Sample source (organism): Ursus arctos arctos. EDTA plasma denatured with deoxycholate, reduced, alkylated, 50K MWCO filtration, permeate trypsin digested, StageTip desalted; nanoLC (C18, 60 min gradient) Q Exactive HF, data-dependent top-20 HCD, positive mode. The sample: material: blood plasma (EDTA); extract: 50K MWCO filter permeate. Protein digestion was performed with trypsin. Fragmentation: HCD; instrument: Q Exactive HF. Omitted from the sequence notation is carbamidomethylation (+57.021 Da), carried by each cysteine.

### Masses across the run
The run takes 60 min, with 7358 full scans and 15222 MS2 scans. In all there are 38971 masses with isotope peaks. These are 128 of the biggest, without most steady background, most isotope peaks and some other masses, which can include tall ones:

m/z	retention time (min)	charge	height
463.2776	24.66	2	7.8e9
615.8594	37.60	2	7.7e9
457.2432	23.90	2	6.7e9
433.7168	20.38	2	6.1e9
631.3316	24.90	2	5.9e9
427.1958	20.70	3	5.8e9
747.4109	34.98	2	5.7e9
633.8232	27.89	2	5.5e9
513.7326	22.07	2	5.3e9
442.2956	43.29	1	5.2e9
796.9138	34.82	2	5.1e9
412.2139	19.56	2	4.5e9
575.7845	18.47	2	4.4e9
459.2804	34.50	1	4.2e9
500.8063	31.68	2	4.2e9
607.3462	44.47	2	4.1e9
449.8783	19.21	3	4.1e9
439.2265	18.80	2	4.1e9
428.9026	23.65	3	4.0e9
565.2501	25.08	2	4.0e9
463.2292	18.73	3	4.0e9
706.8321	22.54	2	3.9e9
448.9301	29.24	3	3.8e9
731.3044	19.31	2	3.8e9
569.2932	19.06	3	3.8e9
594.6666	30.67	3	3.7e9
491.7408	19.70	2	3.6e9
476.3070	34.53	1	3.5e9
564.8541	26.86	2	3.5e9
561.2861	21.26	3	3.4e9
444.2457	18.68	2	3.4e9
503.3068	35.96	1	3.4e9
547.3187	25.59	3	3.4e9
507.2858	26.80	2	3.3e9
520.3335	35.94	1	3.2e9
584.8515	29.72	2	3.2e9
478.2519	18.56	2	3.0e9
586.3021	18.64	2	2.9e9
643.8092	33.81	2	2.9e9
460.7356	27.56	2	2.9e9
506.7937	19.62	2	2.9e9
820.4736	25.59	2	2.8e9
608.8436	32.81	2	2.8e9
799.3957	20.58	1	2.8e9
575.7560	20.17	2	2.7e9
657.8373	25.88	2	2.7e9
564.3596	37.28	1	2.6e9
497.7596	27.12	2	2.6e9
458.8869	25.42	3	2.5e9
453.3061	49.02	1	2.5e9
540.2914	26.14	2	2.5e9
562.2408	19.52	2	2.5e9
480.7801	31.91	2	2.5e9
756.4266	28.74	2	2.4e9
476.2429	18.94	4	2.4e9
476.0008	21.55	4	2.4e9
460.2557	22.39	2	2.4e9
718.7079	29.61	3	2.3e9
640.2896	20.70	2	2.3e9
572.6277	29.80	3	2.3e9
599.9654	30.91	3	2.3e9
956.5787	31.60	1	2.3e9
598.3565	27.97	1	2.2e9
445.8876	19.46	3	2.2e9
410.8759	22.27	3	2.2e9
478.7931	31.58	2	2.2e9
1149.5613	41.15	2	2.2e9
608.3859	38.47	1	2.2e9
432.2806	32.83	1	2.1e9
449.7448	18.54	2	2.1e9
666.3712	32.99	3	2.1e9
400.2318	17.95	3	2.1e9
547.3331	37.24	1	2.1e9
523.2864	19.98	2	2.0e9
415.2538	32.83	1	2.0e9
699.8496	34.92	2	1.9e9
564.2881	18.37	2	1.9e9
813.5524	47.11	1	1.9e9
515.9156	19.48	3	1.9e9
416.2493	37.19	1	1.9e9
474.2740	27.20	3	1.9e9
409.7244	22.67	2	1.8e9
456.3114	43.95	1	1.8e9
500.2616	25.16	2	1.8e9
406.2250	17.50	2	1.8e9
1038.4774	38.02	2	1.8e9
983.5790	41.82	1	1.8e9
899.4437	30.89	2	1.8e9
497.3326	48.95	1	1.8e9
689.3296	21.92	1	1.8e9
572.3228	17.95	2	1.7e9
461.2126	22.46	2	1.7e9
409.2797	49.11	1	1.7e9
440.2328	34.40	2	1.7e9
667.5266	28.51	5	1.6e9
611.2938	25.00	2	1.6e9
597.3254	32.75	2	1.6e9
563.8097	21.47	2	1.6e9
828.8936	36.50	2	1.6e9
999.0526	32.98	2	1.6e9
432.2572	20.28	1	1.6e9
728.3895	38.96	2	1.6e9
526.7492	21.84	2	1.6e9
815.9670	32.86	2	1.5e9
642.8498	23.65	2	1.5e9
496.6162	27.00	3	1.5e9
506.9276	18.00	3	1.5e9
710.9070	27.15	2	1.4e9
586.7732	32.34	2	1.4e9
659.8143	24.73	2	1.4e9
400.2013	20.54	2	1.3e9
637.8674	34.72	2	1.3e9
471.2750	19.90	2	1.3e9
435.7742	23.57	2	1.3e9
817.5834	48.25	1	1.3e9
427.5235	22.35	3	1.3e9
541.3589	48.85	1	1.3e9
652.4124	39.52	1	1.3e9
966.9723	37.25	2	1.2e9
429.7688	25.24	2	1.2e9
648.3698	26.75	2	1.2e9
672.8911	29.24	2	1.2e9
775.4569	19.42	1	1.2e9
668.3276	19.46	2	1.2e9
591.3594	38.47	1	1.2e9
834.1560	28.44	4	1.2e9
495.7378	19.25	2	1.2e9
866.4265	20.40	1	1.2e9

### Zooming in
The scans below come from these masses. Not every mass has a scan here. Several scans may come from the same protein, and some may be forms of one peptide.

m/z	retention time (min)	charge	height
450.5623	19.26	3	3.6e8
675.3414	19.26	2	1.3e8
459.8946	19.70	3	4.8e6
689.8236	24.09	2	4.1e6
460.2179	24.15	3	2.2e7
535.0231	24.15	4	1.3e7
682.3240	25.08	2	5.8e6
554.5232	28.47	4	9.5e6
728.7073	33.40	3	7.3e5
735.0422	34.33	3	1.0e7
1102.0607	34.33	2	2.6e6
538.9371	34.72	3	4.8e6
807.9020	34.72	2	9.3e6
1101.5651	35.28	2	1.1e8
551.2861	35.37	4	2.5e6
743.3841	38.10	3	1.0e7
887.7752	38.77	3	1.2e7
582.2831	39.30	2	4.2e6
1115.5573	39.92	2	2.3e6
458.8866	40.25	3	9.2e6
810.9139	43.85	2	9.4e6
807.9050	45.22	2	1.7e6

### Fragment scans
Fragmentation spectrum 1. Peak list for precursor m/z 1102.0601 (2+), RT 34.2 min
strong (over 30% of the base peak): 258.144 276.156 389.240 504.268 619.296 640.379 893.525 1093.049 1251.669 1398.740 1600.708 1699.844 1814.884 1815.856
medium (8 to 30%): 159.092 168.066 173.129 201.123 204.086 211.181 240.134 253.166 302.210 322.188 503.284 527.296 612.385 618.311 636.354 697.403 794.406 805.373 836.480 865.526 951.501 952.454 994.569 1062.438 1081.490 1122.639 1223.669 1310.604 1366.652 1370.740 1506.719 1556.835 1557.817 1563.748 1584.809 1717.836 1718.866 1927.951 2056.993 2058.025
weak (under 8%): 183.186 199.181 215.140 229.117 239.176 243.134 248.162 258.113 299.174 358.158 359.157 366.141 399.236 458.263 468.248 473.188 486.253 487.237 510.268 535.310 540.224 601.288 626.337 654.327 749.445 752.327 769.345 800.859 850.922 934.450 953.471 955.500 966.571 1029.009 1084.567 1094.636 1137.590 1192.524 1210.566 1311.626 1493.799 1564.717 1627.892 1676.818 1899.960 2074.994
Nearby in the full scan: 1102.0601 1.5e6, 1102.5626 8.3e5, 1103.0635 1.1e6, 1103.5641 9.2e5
Peak labels:
* 276.156 = y2
* 389.240 = y3
* 504.268 = y4
* 619.296 = y5
* 805.373 = y6
* 952.454 = y7
* 1081.490 = y8
* 1310.604 = y10
* 1506.719 = y12
* 1563.748 = y13
* 1676.818 = y14
* 399.236 = b3
* 527.296 = b4
* 640.379 = b5
* 697.403 = b6
* 893.525 = b8
* 994.569 = b9
* 1122.639 = b10
* 1251.669 = b11
* 626.337 = b11++
* 1398.740 = b12
* 1584.809 = b13
* 1699.844 = b14
* 1814.884 = b15
* 1927.951 = b16
* 2056.993 = b17
* 1029.009 = b17++
* 258.144 = y2-H2O
* 486.253 = y4-H2O
* 487.237 = y4-NH3
* 601.288 = y5-H2O
* 1192.524 = y9-NH3
* 253.166 = b2-NH3
* 510.268 = b4-NH3
* 612.385 = a5
* 865.526 = a8
* 966.571 = a9
* 1094.636 = a10
* 1223.669 = a11
* 1370.740 = a12
* 1556.835 = a13
* 1899.960 = a16
* 1093.049 = precursor-H2O++
* 173.129 = VT-CO internal
* 201.123 = VT internal
* 215.140 = LE-CO internal
* 229.117 = N(+0.98)L internal
* 243.134 = LE internal
* 299.174 = QIG internal
* 359.157 = TQE internal
* 473.188 = DN(+0.98)LE internal
* 159.092 = immonium W
Best candidate: LREQIGPVTQEFWDN(+0.98)LEK
Conf.: 99%

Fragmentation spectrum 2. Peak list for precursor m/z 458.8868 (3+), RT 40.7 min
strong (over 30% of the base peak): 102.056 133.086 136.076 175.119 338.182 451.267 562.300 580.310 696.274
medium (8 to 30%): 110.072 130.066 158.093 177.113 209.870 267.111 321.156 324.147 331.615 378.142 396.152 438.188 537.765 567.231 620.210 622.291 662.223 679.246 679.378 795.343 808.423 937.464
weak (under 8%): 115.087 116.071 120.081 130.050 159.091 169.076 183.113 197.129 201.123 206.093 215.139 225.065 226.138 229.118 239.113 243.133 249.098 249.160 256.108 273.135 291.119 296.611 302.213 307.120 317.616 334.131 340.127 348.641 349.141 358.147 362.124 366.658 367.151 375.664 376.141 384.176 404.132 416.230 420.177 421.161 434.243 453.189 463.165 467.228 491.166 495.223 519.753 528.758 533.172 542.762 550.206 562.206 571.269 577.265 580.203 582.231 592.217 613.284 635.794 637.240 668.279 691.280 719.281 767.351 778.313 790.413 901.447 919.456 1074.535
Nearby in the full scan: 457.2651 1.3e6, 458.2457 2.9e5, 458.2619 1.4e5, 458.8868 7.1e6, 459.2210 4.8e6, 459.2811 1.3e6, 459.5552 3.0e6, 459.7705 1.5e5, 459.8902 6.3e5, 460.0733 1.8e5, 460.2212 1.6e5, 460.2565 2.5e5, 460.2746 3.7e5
Peak labels:
* 175.119 = y1
* 338.182 = y2
* 451.267 = y3
* 226.138 = y3++
* 580.310 = y4
* 679.378 = y5
* 808.423 = y6
* 937.464 = y7
* 537.765 = y8++
* 438.188 = b3
* 567.231 = b4
* 696.274 = b5
* 348.641 = b5++
* 795.343 = b6
* 158.093 = y1-NH3
* 321.156 = y2-NH3
* 434.243 = y3-NH3
* 562.300 = y4-H2O
* 790.413 = y6-H2O
* 919.456 = y7-H2O
* 528.758 = y8-H2O++
* 622.291 = y9-NH3++
* 420.177 = b3-H2O
* 421.161 = b3-NH3
* 550.206 = b4-NH3
* 679.246 = b5-NH3
* 340.127 = b5-NH3++
* 778.313 = b6-NH3
* 273.135 = a2
* 668.279 = a5
* 767.351 = a6
* 201.123 = EV-CO internal
* 215.139 = EL-CO internal
* 229.118 = EV internal
* 239.113 = HE-CO internal
* 243.133 = EL internal
* 249.098 = HE-H2O internal
* 267.111 = HE internal
* 324.147 = WH internal
* 378.142 = HEE-H2O internal
* 396.152 = HEE internal
* 453.189 = WHE internal
* 495.223 = HEEV internal
* 582.231 = WHEE internal
* 102.056 = immonium E
* 110.072 = immonium H
* 136.076 = immonium Y
* 159.091 = immonium W
Best candidate: NWHEEVELYR
Conf.: 99%

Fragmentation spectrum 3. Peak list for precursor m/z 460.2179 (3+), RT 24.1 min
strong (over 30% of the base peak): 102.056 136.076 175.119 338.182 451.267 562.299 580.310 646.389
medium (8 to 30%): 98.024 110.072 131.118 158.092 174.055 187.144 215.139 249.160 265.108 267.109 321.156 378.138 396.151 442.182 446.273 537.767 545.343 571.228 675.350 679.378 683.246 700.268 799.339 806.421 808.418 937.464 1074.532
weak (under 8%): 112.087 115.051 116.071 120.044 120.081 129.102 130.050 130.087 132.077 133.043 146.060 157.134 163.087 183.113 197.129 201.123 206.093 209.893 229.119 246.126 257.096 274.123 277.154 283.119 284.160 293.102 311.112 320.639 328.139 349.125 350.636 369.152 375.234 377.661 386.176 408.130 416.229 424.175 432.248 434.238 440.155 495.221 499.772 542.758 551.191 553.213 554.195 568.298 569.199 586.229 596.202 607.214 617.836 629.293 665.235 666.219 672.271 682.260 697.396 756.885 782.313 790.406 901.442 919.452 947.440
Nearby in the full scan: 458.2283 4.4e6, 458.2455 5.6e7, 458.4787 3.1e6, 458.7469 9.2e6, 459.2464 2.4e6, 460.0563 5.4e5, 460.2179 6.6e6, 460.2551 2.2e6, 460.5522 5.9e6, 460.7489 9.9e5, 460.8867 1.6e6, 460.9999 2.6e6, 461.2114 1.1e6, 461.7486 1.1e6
Compared with scan 2, this peptide measures about 3.99 Da heavier. Shared peaks include scan 2's y1, y2, y3, y4, y5, y6, y7 and y8++. Moved by the same mass, divided by the ion's charge: scan 2's b3 to 442.182, b4 to 571.228, b5 to 700.268, b5++ to 350.636, b6 to 799.339.
Peak labels:
* 175.119 = y1
* 338.182 = y2
* 451.267 = y3
* 580.310 = y4
* 679.378 = y5
* 808.418 = y6
* 937.464 = y7
* 1074.532 = y8
* 537.767 = y8++
* 442.182 = b3
* 571.228 = b4
* 700.268 = b5
* 350.636 = b5++
* 799.339 = b6
* 158.092 = y1-NH3
* 321.156 = y2-NH3
* 434.238 = y3-NH3
* 562.299 = y4-H2O
* 790.406 = y6-H2O
* 919.452 = y7-H2O
* 424.175 = b3-H2O
* 553.213 = b4-H2O
* 554.195 = b4-NH3
* 682.260 = b5-H2O
* 683.246 = b5-NH3
* 782.313 = b6-NH3
* 672.271 = a5
* 201.123 = EV-CO internal
* 229.119 = EV internal
* 249.160 = LY-CO internal
* 267.109 = HE internal
* 277.154 = LY internal
* 328.139 = W(+3.99)H internal
* 396.151 = HEE internal
* 495.221 = HEEV internal
* 586.229 = W(+3.99)HEE internal
* 102.056 = immonium E
* 110.072 = immonium H
* 112.087 = immonium R-NH3
* 136.076 = immonium Y
Best candidate: NW(+3.99)HEEVELYR
Conf.: 90%

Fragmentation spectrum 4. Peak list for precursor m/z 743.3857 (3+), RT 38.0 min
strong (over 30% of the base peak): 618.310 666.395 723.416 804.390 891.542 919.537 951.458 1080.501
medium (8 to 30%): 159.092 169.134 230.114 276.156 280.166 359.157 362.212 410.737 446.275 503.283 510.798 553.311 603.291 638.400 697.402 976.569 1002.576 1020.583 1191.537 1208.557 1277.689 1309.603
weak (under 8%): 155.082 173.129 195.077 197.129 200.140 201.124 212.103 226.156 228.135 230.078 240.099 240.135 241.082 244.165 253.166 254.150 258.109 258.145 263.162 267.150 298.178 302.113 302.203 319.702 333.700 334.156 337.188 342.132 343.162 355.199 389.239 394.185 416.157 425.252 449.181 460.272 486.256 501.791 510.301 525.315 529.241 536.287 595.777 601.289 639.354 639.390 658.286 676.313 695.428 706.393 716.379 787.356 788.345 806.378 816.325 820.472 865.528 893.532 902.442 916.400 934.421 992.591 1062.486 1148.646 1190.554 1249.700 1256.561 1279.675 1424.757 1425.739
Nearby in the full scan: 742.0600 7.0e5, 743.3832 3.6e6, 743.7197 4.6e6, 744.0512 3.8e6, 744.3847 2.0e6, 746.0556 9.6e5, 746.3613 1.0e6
Peak labels:
* 276.156 = y2
* 389.239 = y3
* 503.283 = y4
* 618.310 = y5
* 804.390 = y6
* 951.458 = y7
* 1080.501 = y8
* 1208.557 = y9
* 1309.603 = y10
* 902.442 = y15++
* 425.252 = b3
* 553.311 = b4
* 666.395 = b5
* 333.700 = b5++
* 723.416 = b6
* 362.212 = b6++
* 820.472 = b7
* 410.737 = b7++
* 919.537 = b8
* 460.272 = b8++
* 1020.583 = b9
* 510.798 = b9++
* 1148.646 = b10
* 1277.689 = b11
* 1424.757 = b12
* 258.145 = y2-H2O
* 486.256 = y4-NH3
* 601.289 = y5-NH3
* 787.356 = y6-NH3
* 394.185 = y6-NH3++
* 1062.486 = y8-H2O
* 1190.554 = y9-H2O
* 1191.537 = y9-NH3
* 595.777 = y9-H2O++
* 536.287 = b4-NH3
* 706.393 = b6-NH3
* 1002.576 = b9-H2O
* 501.791 = b9-H2O++
* 525.315 = a4
* 638.400 = a5
* 891.542 = a8
* 992.591 = a9
* 1249.700 = a11
* 155.082 = GP internal
* 169.134 = PV-CO internal
* 173.129 = VT-CO internal
* 197.129 = PV internal
* 200.140 = NL-CO internal
* 201.124 = VT internal
* 212.103 = TQ-H2O internal
* 228.135 = NL internal
* 230.078 = DN internal
* 230.114 = TQ internal
* 240.099 = EQ-H2O internal
* 254.150 = GPV internal
* 258.109 = EQ internal
* 280.166 = PVT-H2O internal
* 298.178 = PVT internal
* 302.113 = WD internal
* 334.156 = FW internal
* 343.162 = DNL internal
* 355.199 = GPVT internal
* 359.157 = TQE internal
* 416.157 = WDN internal
* 449.181 = FWD internal
* 529.241 = WDNL internal
* 159.092 = immonium W
Best candidate: (+26.02)-LREQIGPVTQEFWDNLEK
Conf.: 65%

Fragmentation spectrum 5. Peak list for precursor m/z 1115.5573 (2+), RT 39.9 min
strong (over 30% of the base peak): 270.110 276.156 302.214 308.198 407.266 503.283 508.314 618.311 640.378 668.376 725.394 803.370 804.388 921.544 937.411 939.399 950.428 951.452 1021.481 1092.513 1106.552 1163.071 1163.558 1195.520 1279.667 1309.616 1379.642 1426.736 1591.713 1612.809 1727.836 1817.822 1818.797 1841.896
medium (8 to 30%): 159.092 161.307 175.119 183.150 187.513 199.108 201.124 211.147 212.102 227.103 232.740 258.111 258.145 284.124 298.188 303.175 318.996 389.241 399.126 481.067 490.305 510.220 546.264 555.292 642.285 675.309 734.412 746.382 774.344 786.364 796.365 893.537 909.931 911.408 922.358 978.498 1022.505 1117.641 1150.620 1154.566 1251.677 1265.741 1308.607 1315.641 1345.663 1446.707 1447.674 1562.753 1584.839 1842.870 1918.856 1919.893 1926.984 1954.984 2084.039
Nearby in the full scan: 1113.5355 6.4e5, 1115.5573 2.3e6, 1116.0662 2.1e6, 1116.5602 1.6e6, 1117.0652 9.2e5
Compared with scan 1, the neutral mass is about 26.99 Da heavier. The peaks in common include that scan's y2 and y3. Shifted by that mass: scan 1's b15 to 1841.896, b16 to 1954.984.
Peak labels:
* 276.156 = y2
* 389.241 = y3
* 503.283 = y4
* 618.311 = y5
* 804.388 = y6
* 951.452 = y7
* 1309.616 = y10
* 1562.753 = y13
* 298.188 = b2
* 555.292 = b4
* 668.376 = b5
* 725.394 = b6
* 1150.620 = b10
* 1279.667 = b11
* 1426.736 = b12
* 1612.809 = b13
* 1727.836 = b14
* 1841.896 = b15
* 1954.984 = b16
* 2084.039 = b17
* 258.145 = y2-H2O
* 786.364 = y6-H2O
* 640.378 = a5
* 1251.677 = a11
* 1926.984 = a16
* 1106.552 = precursor-H2O++
* 159.092 = immonium W
Best candidate: (+27.99)-LREQIGPVTQEFWDNLEK
Conf.: 55%

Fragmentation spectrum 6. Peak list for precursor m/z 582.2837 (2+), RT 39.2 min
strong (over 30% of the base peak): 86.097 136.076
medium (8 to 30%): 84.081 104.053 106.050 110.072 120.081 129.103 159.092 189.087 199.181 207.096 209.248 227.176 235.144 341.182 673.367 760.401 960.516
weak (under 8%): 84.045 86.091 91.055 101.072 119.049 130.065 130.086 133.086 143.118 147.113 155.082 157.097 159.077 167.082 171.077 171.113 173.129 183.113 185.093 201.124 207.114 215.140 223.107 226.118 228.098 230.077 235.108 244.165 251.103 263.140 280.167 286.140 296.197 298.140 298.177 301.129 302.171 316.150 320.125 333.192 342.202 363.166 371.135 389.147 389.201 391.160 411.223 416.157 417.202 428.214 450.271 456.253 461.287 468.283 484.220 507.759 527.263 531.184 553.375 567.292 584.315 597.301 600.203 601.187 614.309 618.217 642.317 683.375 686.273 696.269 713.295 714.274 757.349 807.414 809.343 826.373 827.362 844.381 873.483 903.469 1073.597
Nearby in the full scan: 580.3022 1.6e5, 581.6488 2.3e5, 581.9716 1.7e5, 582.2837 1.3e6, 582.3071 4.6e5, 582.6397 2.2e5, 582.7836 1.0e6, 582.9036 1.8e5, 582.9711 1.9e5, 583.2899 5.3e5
Peak labels:
* 106.050 = y1
* 207.096 = y2
* 227.176 = b2
* 342.202 = b3
* 456.253 = b4
* 642.317 = b5
* 757.349 = b6
* 844.381 = b7
* 189.087 = y2-H2O
* 302.171 = y3-H2O
* 389.201 = y4-H2O
* 826.373 = b7-H2O
* 827.362 = b7-NH3
* 199.181 = a2
* 298.140 = DSL-H2O internal
* 316.150 = DSL internal
* 371.135 = WDS-H2O internal
* 389.147 = WDS internal
* 416.157 = DNW internal
* 531.184 = DNWD internal
* 86.097 = immonium L/I
* 159.092 = immonium W
Best candidate: LLDNWDSLTS
Conf.: 99%

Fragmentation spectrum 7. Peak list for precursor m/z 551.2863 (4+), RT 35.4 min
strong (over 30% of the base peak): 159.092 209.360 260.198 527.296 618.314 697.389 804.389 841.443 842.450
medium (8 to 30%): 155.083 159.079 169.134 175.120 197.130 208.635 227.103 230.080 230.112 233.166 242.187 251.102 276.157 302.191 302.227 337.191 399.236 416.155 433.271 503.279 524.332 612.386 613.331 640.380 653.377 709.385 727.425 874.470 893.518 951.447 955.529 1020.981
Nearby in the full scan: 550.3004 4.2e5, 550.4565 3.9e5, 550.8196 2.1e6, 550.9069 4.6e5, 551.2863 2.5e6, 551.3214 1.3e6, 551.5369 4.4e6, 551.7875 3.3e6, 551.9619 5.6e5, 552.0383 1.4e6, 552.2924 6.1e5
Against scan 1, the neutral mass is about 0.99 Da lighter. Shared peaks include scan 1's b3, b4, b5, b6, b8 and y2. Shifted by that mass: that scan's y4 to 503.279, y5 to 618.314, y6 to 804.389, y7 to 951.447.
Peak labels:
* 276.157 = y2
* 503.279 = y4
* 618.314 = y5
* 804.389 = y6
* 951.447 = y7
* 399.236 = b3
* 527.296 = b4
* 640.380 = b5
* 697.389 = b6
* 893.518 = b8
* 612.386 = a5
* 416.155 = WDN internal
* 159.092 = immonium W
Best candidate: LREQIGPVTQEFWDNLEK
Conf.: 99%

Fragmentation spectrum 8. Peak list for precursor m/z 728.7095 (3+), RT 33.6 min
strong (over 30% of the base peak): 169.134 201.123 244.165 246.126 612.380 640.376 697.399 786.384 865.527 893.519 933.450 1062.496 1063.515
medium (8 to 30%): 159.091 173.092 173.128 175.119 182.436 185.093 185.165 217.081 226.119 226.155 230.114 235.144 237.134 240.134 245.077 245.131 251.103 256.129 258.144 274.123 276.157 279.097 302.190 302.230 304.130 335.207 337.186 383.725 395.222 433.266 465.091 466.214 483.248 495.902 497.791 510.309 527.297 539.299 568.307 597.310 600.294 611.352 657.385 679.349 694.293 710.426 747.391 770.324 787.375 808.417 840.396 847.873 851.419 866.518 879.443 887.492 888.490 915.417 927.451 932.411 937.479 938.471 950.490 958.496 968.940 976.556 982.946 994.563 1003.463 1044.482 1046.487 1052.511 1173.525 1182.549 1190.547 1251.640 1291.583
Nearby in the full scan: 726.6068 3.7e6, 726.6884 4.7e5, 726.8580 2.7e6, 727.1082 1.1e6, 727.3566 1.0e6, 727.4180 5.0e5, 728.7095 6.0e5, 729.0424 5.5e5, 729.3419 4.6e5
Compared with scan 7, the neutral mass is about 18.01 Da lighter. Shared peaks include scan 7's b4, b5, b6, b8 and y2. Moved by the same mass: scan 7's y5 to 600.294, y6 to 786.384, y7 to 933.450.
Peak labels:
* 276.157 = y2
* 600.294 = y5
* 786.384 = y6
* 933.450 = y7
* 1062.496 = y8
* 1190.547 = y9
* 1291.583 = y10
* 527.297 = b4
* 640.376 = b5
* 697.399 = b6
* 893.519 = b8
* 994.563 = b9
* 497.791 = b9++
* 258.144 = y2-H2O
* 1044.482 = y8-H2O
* 1173.525 = y9-NH3
* 976.556 = b9-H2O
* 612.380 = a5
* 865.527 = a8
* 159.091 = immonium W
Best candidate: LREQIGPVTQEFWD(-18.01)NLEK
Conf.: 70%
Also possible: LREQIGPVTQEFWDNLE(-18.01)K (confidence 15%)

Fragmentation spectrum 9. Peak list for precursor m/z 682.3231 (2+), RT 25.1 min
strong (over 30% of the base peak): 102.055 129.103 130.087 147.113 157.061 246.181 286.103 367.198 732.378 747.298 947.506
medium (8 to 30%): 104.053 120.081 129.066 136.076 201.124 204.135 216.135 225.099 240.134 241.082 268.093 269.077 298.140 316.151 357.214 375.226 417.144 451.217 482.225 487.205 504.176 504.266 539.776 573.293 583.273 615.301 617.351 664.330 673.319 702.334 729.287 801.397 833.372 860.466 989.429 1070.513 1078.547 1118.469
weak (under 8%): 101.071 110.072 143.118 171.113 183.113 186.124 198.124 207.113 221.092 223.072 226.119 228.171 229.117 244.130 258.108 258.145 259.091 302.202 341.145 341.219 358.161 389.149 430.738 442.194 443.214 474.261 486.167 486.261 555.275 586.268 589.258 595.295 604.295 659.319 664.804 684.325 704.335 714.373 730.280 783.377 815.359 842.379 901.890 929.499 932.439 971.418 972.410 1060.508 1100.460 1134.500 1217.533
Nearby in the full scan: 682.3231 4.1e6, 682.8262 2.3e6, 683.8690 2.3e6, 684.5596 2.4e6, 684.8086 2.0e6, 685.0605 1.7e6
Peak labels:
* 147.113 = y1
* 246.181 = y2
* 375.226 = y3
* 504.266 = y4
* 617.351 = y5
* 732.378 = y6
* 860.466 = y7
* 430.738 = y7++
* 947.506 = y8
* 474.261 = y8++
* 1078.547 = y9
* 539.776 = y9++
* 604.295 = y10++
* 157.061 = b1
* 286.103 = b2
* 417.144 = b3
* 504.176 = b4
* 747.298 = b6
* 989.429 = b8
* 1118.469 = b9
* 1217.533 = b10
* 129.103 = y1-H2O
* 130.087 = y1-NH3
* 228.171 = y2-H2O
* 357.214 = y3-H2O
* 486.261 = y4-H2O
* 714.373 = y6-H2O
* 929.499 = y8-H2O
* 595.295 = y10-H2O++
* 268.093 = b2-H2O
* 269.077 = b2-NH3
* 486.167 = b4-H2O
* 729.287 = b6-H2O
* 842.379 = b7-H2O
* 971.418 = b8-H2O
* 1100.460 = b9-H2O
* 129.066 = a1
* 258.108 = a2
* 389.149 = a3
* 673.319 = precursor-H2O++
* 198.124 = SK-H2O internal
* 201.124 = DL-CO internal
* 216.135 = SK internal
* 229.117 = DL internal
* 241.082 = EE-H2O internal
* 244.130 = KD internal
* 259.091 = EE internal
* 358.161 = DLE internal
* 487.205 = DLEE internal
* 101.071 = immonium Q
* 102.055 = immonium E
* 104.053 = immonium M
Best candidate: (+27.99)-QEMSKDLEEVK
Conf.: 90%

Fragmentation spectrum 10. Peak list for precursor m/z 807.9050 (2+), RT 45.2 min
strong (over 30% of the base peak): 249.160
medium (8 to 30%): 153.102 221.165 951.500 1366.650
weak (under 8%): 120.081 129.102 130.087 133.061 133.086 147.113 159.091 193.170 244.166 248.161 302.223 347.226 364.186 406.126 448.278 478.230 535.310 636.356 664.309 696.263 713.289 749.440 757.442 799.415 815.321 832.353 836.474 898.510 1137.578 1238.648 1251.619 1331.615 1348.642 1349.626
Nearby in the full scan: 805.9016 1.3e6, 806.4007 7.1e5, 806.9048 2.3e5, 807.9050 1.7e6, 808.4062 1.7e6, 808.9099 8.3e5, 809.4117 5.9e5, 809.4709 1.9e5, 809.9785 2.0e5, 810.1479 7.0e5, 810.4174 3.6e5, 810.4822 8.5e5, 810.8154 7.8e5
Peak labels: -
Best candidate: unknown

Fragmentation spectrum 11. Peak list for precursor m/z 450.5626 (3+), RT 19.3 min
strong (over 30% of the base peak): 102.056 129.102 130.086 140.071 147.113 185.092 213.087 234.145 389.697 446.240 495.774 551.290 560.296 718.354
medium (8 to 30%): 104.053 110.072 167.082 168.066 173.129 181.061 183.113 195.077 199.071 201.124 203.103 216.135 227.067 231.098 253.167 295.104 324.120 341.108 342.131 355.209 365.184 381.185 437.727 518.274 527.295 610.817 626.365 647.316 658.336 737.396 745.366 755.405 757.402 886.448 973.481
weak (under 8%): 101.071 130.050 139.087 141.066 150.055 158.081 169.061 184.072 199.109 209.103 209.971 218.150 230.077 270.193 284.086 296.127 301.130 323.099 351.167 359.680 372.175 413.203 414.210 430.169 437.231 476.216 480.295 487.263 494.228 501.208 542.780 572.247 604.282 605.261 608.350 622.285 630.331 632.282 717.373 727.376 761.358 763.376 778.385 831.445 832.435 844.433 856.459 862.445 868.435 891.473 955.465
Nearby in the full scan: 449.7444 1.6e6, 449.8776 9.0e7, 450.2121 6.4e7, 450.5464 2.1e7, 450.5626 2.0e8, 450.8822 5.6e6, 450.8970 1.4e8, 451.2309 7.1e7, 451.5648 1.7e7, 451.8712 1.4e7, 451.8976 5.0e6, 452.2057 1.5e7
Peak labels:
* 147.113 = y1
* 234.145 = y2
* 365.184 = y3
* 494.228 = y4
* 622.285 = y5
* 778.385 = y6
* 389.697 = y6++
* 891.473 = y7
* 446.240 = y7++
* 495.774 = y8++
* 560.296 = y9++
* 610.817 = y10++
* 231.098 = b2
* 856.459 = b7
* 129.102 = y1-H2O
* 130.086 = y1-NH3
* 216.135 = y2-H2O
* 476.216 = y4-H2O
* 604.282 = y5-H2O
* 605.261 = y5-NH3
* 761.358 = y6-NH3
* 381.185 = y6-NH3++
* 437.231 = y7-H2O++
* 437.727 = y7-NH3++
* 487.263 = y8-NH3++
* 551.290 = y9-H2O++
* 213.087 = b2-H2O
* 342.131 = b3-H2O
* 102.056 = a1
* 203.103 = a2
* 270.193 = LR internal
* 414.210 = RQE internal
* 527.295 = LRQE internal
* 101.071 = immonium Q
* 104.053 = immonium M
Best candidate: ETEVLRQEMSK
Conf.: 99%
Probably mixed in: EDGGASLAEYHAK, 3+, precursor 449.88. Ions: y2 218.150, y3 355.209, y4 518.274, y5 647.316, y6 718.354

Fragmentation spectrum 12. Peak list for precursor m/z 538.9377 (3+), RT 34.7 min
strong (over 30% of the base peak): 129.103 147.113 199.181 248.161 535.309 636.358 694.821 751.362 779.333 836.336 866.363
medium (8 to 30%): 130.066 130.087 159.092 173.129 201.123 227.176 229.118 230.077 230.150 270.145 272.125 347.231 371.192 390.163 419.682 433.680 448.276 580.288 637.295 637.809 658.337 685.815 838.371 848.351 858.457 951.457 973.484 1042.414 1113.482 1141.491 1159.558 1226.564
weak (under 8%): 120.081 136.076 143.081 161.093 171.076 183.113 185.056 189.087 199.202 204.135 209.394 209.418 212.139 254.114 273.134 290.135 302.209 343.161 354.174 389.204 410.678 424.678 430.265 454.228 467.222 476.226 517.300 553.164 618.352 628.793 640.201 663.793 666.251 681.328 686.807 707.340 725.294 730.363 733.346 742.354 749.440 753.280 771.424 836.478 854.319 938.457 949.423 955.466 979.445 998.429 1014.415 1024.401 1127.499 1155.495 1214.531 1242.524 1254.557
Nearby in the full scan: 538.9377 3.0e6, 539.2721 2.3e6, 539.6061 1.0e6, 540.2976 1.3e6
Peak labels:
* 147.113 = y1
* 248.161 = y2
* 347.231 = y3
* 448.276 = y4
* 535.309 = y5
* 636.358 = y6
* 749.440 = y7
* 836.478 = y8
* 973.484 = y9
* 1159.558 = y10
* 580.288 = y10++
* 694.821 = y12++
* 751.362 = y13++
* 227.176 = b2
* 779.333 = b6
* 866.363 = b7
* 979.445 = b8
* 129.103 = y1-H2O
* 130.087 = y1-NH3
* 230.150 = y2-H2O
* 430.265 = y4-H2O
* 517.300 = y5-H2O
* 618.352 = y6-H2O
* 955.466 = y9-H2O
* 628.793 = y11-NH3++
* 685.815 = y12-H2O++
* 742.354 = y13-H2O++
* 848.351 = b7-H2O
* 199.181 = a2
* 838.371 = a7
* 951.457 = a8
* 161.093 = TS-CO internal
* 171.076 = TS-H2O internal
* 173.129 = SL-CO internal
* 183.113 = SL-H2O internal
* 189.087 = TS internal
* 201.123 = SL internal
* 229.118 = LD internal
* 230.077 = DN internal
* 272.125 = TST-H2O internal
* 290.135 = TST internal
* 343.161 = LDN internal
* 389.204 = SLTS internal
* 553.164 = DNWD(+21.98) internal
* 159.092 = immonium W
Best candidate: LLDNWDSLTSTVTK + a sodium ion in place of a proton (+21.982 Da) (site open)
Conf.: 90%

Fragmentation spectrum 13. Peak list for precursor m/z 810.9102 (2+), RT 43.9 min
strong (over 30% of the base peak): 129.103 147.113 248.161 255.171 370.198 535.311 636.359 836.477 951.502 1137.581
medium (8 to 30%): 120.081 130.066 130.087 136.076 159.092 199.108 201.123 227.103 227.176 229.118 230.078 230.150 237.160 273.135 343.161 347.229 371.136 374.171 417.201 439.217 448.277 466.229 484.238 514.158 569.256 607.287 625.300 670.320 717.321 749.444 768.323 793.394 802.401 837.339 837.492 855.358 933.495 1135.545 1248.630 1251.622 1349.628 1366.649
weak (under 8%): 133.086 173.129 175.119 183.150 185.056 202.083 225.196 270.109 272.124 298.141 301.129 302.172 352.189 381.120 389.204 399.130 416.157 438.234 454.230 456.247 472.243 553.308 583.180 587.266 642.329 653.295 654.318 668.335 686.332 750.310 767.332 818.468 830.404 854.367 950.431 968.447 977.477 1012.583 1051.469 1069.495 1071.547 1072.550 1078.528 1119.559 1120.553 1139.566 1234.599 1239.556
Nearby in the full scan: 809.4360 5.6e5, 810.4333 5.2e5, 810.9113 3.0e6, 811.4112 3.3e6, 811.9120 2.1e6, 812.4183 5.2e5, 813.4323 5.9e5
Relative to scan 12, this peptide measures about 6.01 Da heavier. Shared peaks include that scan's y1, y2, y3, y4, y5, y6, y7 and y8.
Peak labels:
* 147.113 = y1
* 248.161 = y2
* 347.229 = y3
* 448.277 = y4
* 535.311 = y5
* 636.359 = y6
* 749.444 = y7
* 836.477 = y8
* 951.502 = y9
* 1137.581 = y10
* 1251.622 = y11
* 1366.649 = y12
* 255.171 = b2
* 370.198 = b3
* 484.238 = b4
* 670.320 = b5
* 129.103 = y1-H2O
* 130.087 = y1-NH3
* 230.150 = y2-H2O
* 818.468 = y8-H2O
* 933.495 = y9-H2O
* 1120.553 = y10-NH3
* 1234.599 = y11-NH3
* 1349.628 = y12-NH3
* 237.160 = b2-H2O
* 352.189 = b3-H2O
* 466.229 = b4-H2O
* 653.295 = b5-NH3
* 767.332 = b6-H2O
* 768.323 = b6-NH3
* 854.367 = b7-H2O
* 855.358 = b7-NH3
* 968.447 = b8-NH3
* 1069.495 = b9-NH3
* 227.176 = a2
* 456.247 = a4
* 642.329 = a5
* 802.401 = precursor-NH3++
* 173.129 = SL-CO internal
* 201.123 = SL internal
* 202.083 = DN-CO internal
* 229.118 = LD internal
* 230.078 = DN internal
* 273.135 = NW-CO internal
* 301.129 = NW internal
* 302.172 = SLT internal
* 343.161 = LDN internal
* 389.204 = SLTS internal
* 416.157 = DNW internal
* 417.201 = DSLT internal
* 159.092 = immonium W
Best candidate: (+27.99)-LLDNWDSLTSTVTK
Conf.: 55%

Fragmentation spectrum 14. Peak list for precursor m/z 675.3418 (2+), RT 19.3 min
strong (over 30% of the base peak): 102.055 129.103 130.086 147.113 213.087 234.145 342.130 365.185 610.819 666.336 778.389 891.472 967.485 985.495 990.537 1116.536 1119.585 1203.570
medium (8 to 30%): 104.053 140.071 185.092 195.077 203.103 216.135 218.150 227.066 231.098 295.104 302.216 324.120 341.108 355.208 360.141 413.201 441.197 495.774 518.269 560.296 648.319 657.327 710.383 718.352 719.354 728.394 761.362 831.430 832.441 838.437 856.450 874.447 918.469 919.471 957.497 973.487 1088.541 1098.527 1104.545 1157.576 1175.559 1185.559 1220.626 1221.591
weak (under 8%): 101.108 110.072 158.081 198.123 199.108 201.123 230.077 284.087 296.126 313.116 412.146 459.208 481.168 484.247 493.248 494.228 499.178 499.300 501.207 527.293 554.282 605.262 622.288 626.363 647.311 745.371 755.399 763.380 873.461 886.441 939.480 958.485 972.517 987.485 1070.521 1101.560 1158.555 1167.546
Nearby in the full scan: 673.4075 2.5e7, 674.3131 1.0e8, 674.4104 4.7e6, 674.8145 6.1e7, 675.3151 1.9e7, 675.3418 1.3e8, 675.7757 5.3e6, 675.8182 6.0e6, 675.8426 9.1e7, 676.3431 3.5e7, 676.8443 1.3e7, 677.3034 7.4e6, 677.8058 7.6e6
The same neutral mass as scan 11, in a different charge state and at about the same time. Recurring here: scan 11's y3, y4, y5, y6, y7, y8++, y9++ and y10++.
Peak labels:
* 147.113 = y1
* 234.145 = y2
* 365.185 = y3
* 494.228 = y4
* 622.288 = y5
* 778.389 = y6
* 891.472 = y7
* 990.537 = y8
* 495.774 = y8++
* 1119.585 = y9
* 560.296 = y9++
* 1220.626 = y10
* 610.819 = y10++
* 231.098 = b2
* 360.141 = b3
* 459.208 = b4
* 728.394 = b6
* 856.450 = b7
* 985.495 = b8
* 493.248 = b8++
* 1116.536 = b9
* 1203.570 = b10
* 129.103 = y1-H2O
* 130.086 = y1-NH3
* 216.135 = y2-H2O
* 605.262 = y5-NH3
* 761.362 = y6-NH3
* 873.461 = y7-H2O
* 874.447 = y7-NH3
* 213.087 = b2-H2O
* 342.130 = b3-H2O
* 441.197 = b4-H2O
* 554.282 = b5-H2O
* 710.383 = b6-H2O
* 838.437 = b7-H2O
* 967.485 = b8-H2O
* 484.247 = b8-H2O++
* 1098.527 = b9-H2O
* 1185.559 = b10-H2O
* 102.055 = a1
* 203.103 = a2
* 957.497 = a8
* 1088.541 = a9
* 666.336 = precursor-H2O++
* 527.293 = LRQE internal
* 101.108 = immonium K
* 104.053 = immonium M
Best candidate: ETEVLRQEMSK
Conf.: 99%
Probably mixed in: EDGGASLAEYHAK, 2+, precursor 674.31. Ions: y2 218.150, y3 355.208, y4 518.269, y5 647.311, y6 718.352, y7 831.430, y8 918.469

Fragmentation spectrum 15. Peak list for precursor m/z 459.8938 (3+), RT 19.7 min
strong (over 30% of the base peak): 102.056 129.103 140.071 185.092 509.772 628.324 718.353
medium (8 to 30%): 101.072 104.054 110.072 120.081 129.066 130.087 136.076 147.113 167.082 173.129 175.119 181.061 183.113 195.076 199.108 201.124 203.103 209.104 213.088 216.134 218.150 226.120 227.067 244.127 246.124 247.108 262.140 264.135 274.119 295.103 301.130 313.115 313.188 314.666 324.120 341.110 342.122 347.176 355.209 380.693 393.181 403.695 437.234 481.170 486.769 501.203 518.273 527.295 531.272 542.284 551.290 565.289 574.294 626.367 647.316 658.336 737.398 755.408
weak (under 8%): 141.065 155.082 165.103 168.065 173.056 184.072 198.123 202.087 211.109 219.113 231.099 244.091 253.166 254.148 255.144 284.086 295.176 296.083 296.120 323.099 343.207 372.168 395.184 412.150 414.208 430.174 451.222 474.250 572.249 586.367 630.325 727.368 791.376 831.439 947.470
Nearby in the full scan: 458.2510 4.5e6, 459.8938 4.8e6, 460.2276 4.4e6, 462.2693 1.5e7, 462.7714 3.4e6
Compared with scan 14, the neutral mass is about 27.99 Da heavier. Shared peaks include that scan's b2 and y1. Shifted by that mass, divided by the ion's charge: that scan's y2 to 262.140, y3 to 393.181, y8++ to 509.772, y9++ to 574.294.
Peak labels:
* 147.113 = y1
* 262.140 = y2
* 393.181 = y3
* 403.695 = y6++
* 509.772 = y8++
* 574.294 = y9++
* 231.099 = b2
* 129.103 = y1-H2O
* 130.087 = y1-NH3
* 244.127 = y2-H2O
* 395.184 = y6-NH3++
* 565.289 = y9-H2O++
* 213.088 = b2-H2O
* 102.056 = a1
* 203.103 = a2
* 101.072 = immonium Q
* 104.054 = immonium M
Best candidate: ETEVLRQEMS(+27.99)K
Conf.: 90%

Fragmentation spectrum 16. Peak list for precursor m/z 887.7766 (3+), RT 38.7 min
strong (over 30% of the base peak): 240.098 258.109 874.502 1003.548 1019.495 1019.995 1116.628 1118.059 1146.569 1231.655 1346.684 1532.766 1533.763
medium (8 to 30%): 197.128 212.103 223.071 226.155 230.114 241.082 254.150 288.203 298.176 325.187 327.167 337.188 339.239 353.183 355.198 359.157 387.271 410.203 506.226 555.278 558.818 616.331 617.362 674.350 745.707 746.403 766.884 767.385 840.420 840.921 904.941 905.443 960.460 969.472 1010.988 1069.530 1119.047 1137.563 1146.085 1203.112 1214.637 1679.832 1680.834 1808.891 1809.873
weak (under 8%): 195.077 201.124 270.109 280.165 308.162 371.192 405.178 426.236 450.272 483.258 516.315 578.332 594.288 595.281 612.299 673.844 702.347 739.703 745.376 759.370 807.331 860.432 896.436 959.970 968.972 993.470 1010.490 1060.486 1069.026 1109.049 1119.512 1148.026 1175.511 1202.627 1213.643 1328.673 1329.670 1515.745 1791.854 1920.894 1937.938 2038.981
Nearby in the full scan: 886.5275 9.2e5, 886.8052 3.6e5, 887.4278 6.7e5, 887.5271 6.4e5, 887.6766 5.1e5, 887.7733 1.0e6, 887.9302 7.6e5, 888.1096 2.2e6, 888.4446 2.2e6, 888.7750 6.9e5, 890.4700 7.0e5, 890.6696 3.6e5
Peak labels:
* 288.203 = y2
* 387.271 = y3
* 516.315 = y4
* 617.362 = y5
* 746.403 = y6
* 874.502 = y7
* 1003.548 = y8
* 1116.628 = y9
* 558.818 = y9++
* 1231.655 = y10
* 616.331 = y10++
* 1346.684 = y11
* 673.844 = y11++
* 1532.766 = y12
* 766.884 = y12++
* 1679.832 = y13
* 840.420 = y13++
* 904.941 = y14++
* 968.972 = y15++
* 1019.495 = y16++
* 1069.026 = y17++
* 258.109 = b2
* 371.192 = b3
* 1213.643 = y10-H2O
* 1214.637 = y10-NH3
* 1328.673 = y11-H2O
* 1515.745 = y12-NH3
* 1791.854 = y14-NH3
* 896.436 = y14-NH3++
* 959.970 = y15-H2O++
* 960.460 = y15-NH3++
* 1010.490 = y16-H2O++
* 1010.988 = y16-NH3++
* 1109.049 = y18-NH3++
* 1137.563 = y19-NH3++
* 240.098 = b2-H2O
* 241.082 = b2-NH3
* 353.183 = b3-H2O
* 410.203 = b4-H2O
* 230.114 = a2
* 197.128 = PV internal
* 201.124 = VT internal
* 254.150 = GPV internal
* 280.165 = PVT-H2O internal
* 298.176 = PVT internal
* 355.198 = GPVT internal
* 359.157 = TQE internal
* 405.178 = QEF internal
* 426.236 = PVTQ internal
* 506.226 = TQEF internal
* 555.278 = PVTQE internal
* 702.347 = PVTQEF internal
* 674.350 = y11++ M+1
* 767.385 = y12++ M+1
* 840.921 = y13++ M+1
* 905.443 = y14++ M+1
* 969.472 = y15++ M+1
* 1019.995 = y16++ M+1
* 1069.530 = y17++ M+1
* 1329.670 = y11-H2O M+1
* 1533.763 = y12 M+1
* 1680.834 = y13 M+1
Best candidate: EQIGPVTQEFWDN(+0.98)LEKETEVLR
Conf.: 99%

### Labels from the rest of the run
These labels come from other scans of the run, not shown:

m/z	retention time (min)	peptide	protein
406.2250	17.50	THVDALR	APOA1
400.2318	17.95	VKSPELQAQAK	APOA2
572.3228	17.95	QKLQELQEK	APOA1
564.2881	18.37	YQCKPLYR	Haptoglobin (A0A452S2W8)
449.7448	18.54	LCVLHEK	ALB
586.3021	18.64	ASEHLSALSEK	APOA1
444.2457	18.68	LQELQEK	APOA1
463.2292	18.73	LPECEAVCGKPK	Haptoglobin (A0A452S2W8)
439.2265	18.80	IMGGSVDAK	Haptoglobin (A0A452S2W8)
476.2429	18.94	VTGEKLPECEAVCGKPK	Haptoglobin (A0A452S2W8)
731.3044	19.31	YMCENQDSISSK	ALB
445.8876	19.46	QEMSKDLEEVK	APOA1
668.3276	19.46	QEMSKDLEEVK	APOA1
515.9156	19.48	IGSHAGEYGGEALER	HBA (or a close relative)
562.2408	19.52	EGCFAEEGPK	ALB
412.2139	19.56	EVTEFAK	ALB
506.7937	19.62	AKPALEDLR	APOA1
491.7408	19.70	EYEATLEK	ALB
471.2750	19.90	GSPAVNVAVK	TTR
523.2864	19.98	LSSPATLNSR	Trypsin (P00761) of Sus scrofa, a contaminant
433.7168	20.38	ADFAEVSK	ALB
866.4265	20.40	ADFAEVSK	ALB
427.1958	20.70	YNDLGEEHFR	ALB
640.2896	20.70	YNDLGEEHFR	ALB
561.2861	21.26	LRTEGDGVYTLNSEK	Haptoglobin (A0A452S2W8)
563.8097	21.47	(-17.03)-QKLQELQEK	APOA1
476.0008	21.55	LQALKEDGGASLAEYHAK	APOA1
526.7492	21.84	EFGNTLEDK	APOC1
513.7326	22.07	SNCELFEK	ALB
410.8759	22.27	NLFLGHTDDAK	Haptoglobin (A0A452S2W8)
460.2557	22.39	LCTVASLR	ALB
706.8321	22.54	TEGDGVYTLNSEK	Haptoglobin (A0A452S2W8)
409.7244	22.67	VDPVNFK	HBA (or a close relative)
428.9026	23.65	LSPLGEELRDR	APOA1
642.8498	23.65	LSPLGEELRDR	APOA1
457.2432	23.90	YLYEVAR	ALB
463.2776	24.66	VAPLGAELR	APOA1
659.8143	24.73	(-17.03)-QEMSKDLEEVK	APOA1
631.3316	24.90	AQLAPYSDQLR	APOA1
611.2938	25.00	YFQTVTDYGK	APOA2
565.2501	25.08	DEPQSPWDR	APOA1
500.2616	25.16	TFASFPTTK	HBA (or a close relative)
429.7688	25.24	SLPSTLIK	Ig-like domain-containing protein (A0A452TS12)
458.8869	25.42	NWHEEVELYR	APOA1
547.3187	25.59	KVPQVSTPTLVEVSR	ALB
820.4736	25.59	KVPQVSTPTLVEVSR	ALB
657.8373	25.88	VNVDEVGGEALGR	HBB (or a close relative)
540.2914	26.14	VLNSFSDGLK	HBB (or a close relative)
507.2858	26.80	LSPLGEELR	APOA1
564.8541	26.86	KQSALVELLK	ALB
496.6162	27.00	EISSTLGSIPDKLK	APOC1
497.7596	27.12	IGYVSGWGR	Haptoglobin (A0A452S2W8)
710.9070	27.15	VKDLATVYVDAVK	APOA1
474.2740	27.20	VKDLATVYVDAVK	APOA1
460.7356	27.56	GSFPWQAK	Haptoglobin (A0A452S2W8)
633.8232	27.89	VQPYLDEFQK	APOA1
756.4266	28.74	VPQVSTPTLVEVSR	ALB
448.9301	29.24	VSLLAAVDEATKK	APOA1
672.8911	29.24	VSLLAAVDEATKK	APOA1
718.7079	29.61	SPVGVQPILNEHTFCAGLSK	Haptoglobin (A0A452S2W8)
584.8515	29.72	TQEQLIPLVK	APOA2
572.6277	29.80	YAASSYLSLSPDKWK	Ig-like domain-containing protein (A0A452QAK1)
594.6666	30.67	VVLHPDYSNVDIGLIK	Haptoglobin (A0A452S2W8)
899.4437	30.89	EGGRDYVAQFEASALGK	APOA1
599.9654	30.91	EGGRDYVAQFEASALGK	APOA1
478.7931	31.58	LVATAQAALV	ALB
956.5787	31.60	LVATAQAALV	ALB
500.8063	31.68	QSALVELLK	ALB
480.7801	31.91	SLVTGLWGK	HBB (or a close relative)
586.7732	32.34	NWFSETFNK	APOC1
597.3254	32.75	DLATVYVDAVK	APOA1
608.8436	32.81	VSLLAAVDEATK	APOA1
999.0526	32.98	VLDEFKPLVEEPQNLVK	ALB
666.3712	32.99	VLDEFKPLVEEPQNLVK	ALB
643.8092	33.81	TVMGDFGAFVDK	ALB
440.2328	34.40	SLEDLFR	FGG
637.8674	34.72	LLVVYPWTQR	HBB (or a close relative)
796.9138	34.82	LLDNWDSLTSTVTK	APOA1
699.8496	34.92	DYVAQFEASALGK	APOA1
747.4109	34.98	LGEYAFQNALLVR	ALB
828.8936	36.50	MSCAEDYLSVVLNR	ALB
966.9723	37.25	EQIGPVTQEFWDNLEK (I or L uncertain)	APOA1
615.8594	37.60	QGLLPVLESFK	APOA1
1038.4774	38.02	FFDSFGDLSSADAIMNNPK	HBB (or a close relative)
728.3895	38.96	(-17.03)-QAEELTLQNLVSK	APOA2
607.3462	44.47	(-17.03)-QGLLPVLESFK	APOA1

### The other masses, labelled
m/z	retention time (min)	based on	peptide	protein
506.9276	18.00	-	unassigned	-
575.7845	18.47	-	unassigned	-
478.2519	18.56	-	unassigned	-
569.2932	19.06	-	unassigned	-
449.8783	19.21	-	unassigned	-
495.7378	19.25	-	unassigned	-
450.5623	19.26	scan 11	ETEVLRQEMSK	APOA1
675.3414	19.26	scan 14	ETEVLRQEMSK	APOA1
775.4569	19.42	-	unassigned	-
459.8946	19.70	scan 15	ETEVLRQEMS(+27.99)K	APOA1
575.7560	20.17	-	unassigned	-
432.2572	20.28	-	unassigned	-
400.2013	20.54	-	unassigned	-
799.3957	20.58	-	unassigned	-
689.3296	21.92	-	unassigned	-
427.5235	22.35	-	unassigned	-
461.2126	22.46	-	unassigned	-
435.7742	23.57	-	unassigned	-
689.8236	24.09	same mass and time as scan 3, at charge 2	NW(+3.99)HEEVELYR	APOA1
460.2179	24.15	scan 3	NW(+3.99)HEEVELYR	APOA1
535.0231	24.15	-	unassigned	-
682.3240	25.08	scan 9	(+27.99)-QEMSKDLEEVK	APOA1
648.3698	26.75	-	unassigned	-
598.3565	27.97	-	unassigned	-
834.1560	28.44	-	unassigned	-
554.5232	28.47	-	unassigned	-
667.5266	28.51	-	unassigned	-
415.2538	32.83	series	probably an ethoxylated polymer, one of a series with steps of C2H4O	-
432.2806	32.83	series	probably an ethoxylated polymer, one of a series with steps of C2H4O	-
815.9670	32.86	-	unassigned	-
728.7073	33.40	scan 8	LREQIGPVTQEFWD(-18.01)NLEK (site uncertain)	APOA1
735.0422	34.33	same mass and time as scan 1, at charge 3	LREQIGPVTQEFWDN(+0.98)LEK	APOA1
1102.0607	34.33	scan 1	LREQIGPVTQEFWDN(+0.98)LEK	APOA1
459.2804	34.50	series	probably an ethoxylated polymer, one of a series with steps of C2H4O	-
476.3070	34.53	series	probably an ethoxylated polymer, one of a series with steps of C2H4O	-
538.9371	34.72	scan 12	LLDNWDSLTSTVTK with a sodium ion in place of a proton (+21.982 Da); the site is not settled	APOA1
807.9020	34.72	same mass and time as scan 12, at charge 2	LLDNWDSLTSTVTK with a sodium ion in place of a proton (+21.982 Da); the site is not settled	APOA1
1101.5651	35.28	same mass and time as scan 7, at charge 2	LREQIGPVTQEFWDNLEK	APOA1
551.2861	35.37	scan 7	LREQIGPVTQEFWDNLEK	APOA1
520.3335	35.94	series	probably an ethoxylated polymer, one of a series with steps of C2H4O	-
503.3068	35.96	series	probably an ethoxylated polymer, one of a series with steps of C2H4O	-
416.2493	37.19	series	probably an ethoxylated polymer, one of a series with steps of C2H4O	-
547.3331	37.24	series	probably an ethoxylated polymer, one of a series with steps of C2H4O	-
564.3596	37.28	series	probably an ethoxylated polymer, one of a series with steps of C2H4O	-
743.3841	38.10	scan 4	(+26.02)-LREQIGPVTQEFWDNLEK (uncertain)	APOA1, if the peptide is right
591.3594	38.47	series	probably an ethoxylated polymer, one of a series with steps of C2H4O	-
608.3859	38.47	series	probably an ethoxylated polymer, one of a series with steps of C2H4O	-
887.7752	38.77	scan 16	EQIGPVTQEFWDN(+0.98)LEKETEVLR	APOA1
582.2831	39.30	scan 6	LLDNWDSLTS	APOA1
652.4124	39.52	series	probably an ethoxylated polymer, one of a series with steps of C2H4O	-
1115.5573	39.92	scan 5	(+27.99)-LREQIGPVTQEFWDNLEK (uncertain)	APOA1, if the peptide is right
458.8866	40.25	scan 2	NWHEEVELYR	APOA1
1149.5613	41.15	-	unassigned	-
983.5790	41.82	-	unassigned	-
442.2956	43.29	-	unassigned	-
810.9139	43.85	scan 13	(+27.99)-LLDNWDSLTSTVTK (uncertain)	APOA1, if the peptide is right
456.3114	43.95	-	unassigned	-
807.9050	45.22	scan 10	unassigned	-
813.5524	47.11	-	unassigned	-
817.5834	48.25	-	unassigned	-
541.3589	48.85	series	probably an ethoxylated polymer, one of a series with steps of C2H4O	-
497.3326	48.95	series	probably an ethoxylated polymer, one of a series with steps of C2H4O	-
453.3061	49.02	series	probably an ethoxylated polymer, one of a series with steps of C2H4O	-
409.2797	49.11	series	probably an ethoxylated polymer, one of a series with steps of C2H4O	-

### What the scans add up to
- Scans 1, 2, 3, 6, 7, 8, 9, 11, 12, 14, 15 and 16: 7 peptides of Apolipoprotein A-I (APOA1, A0A452S0P0, Ursus americanus). These scans cover residues 69-117 and 130-139 of its 266 residues. Scans 4, 5 and 13 may belong here too.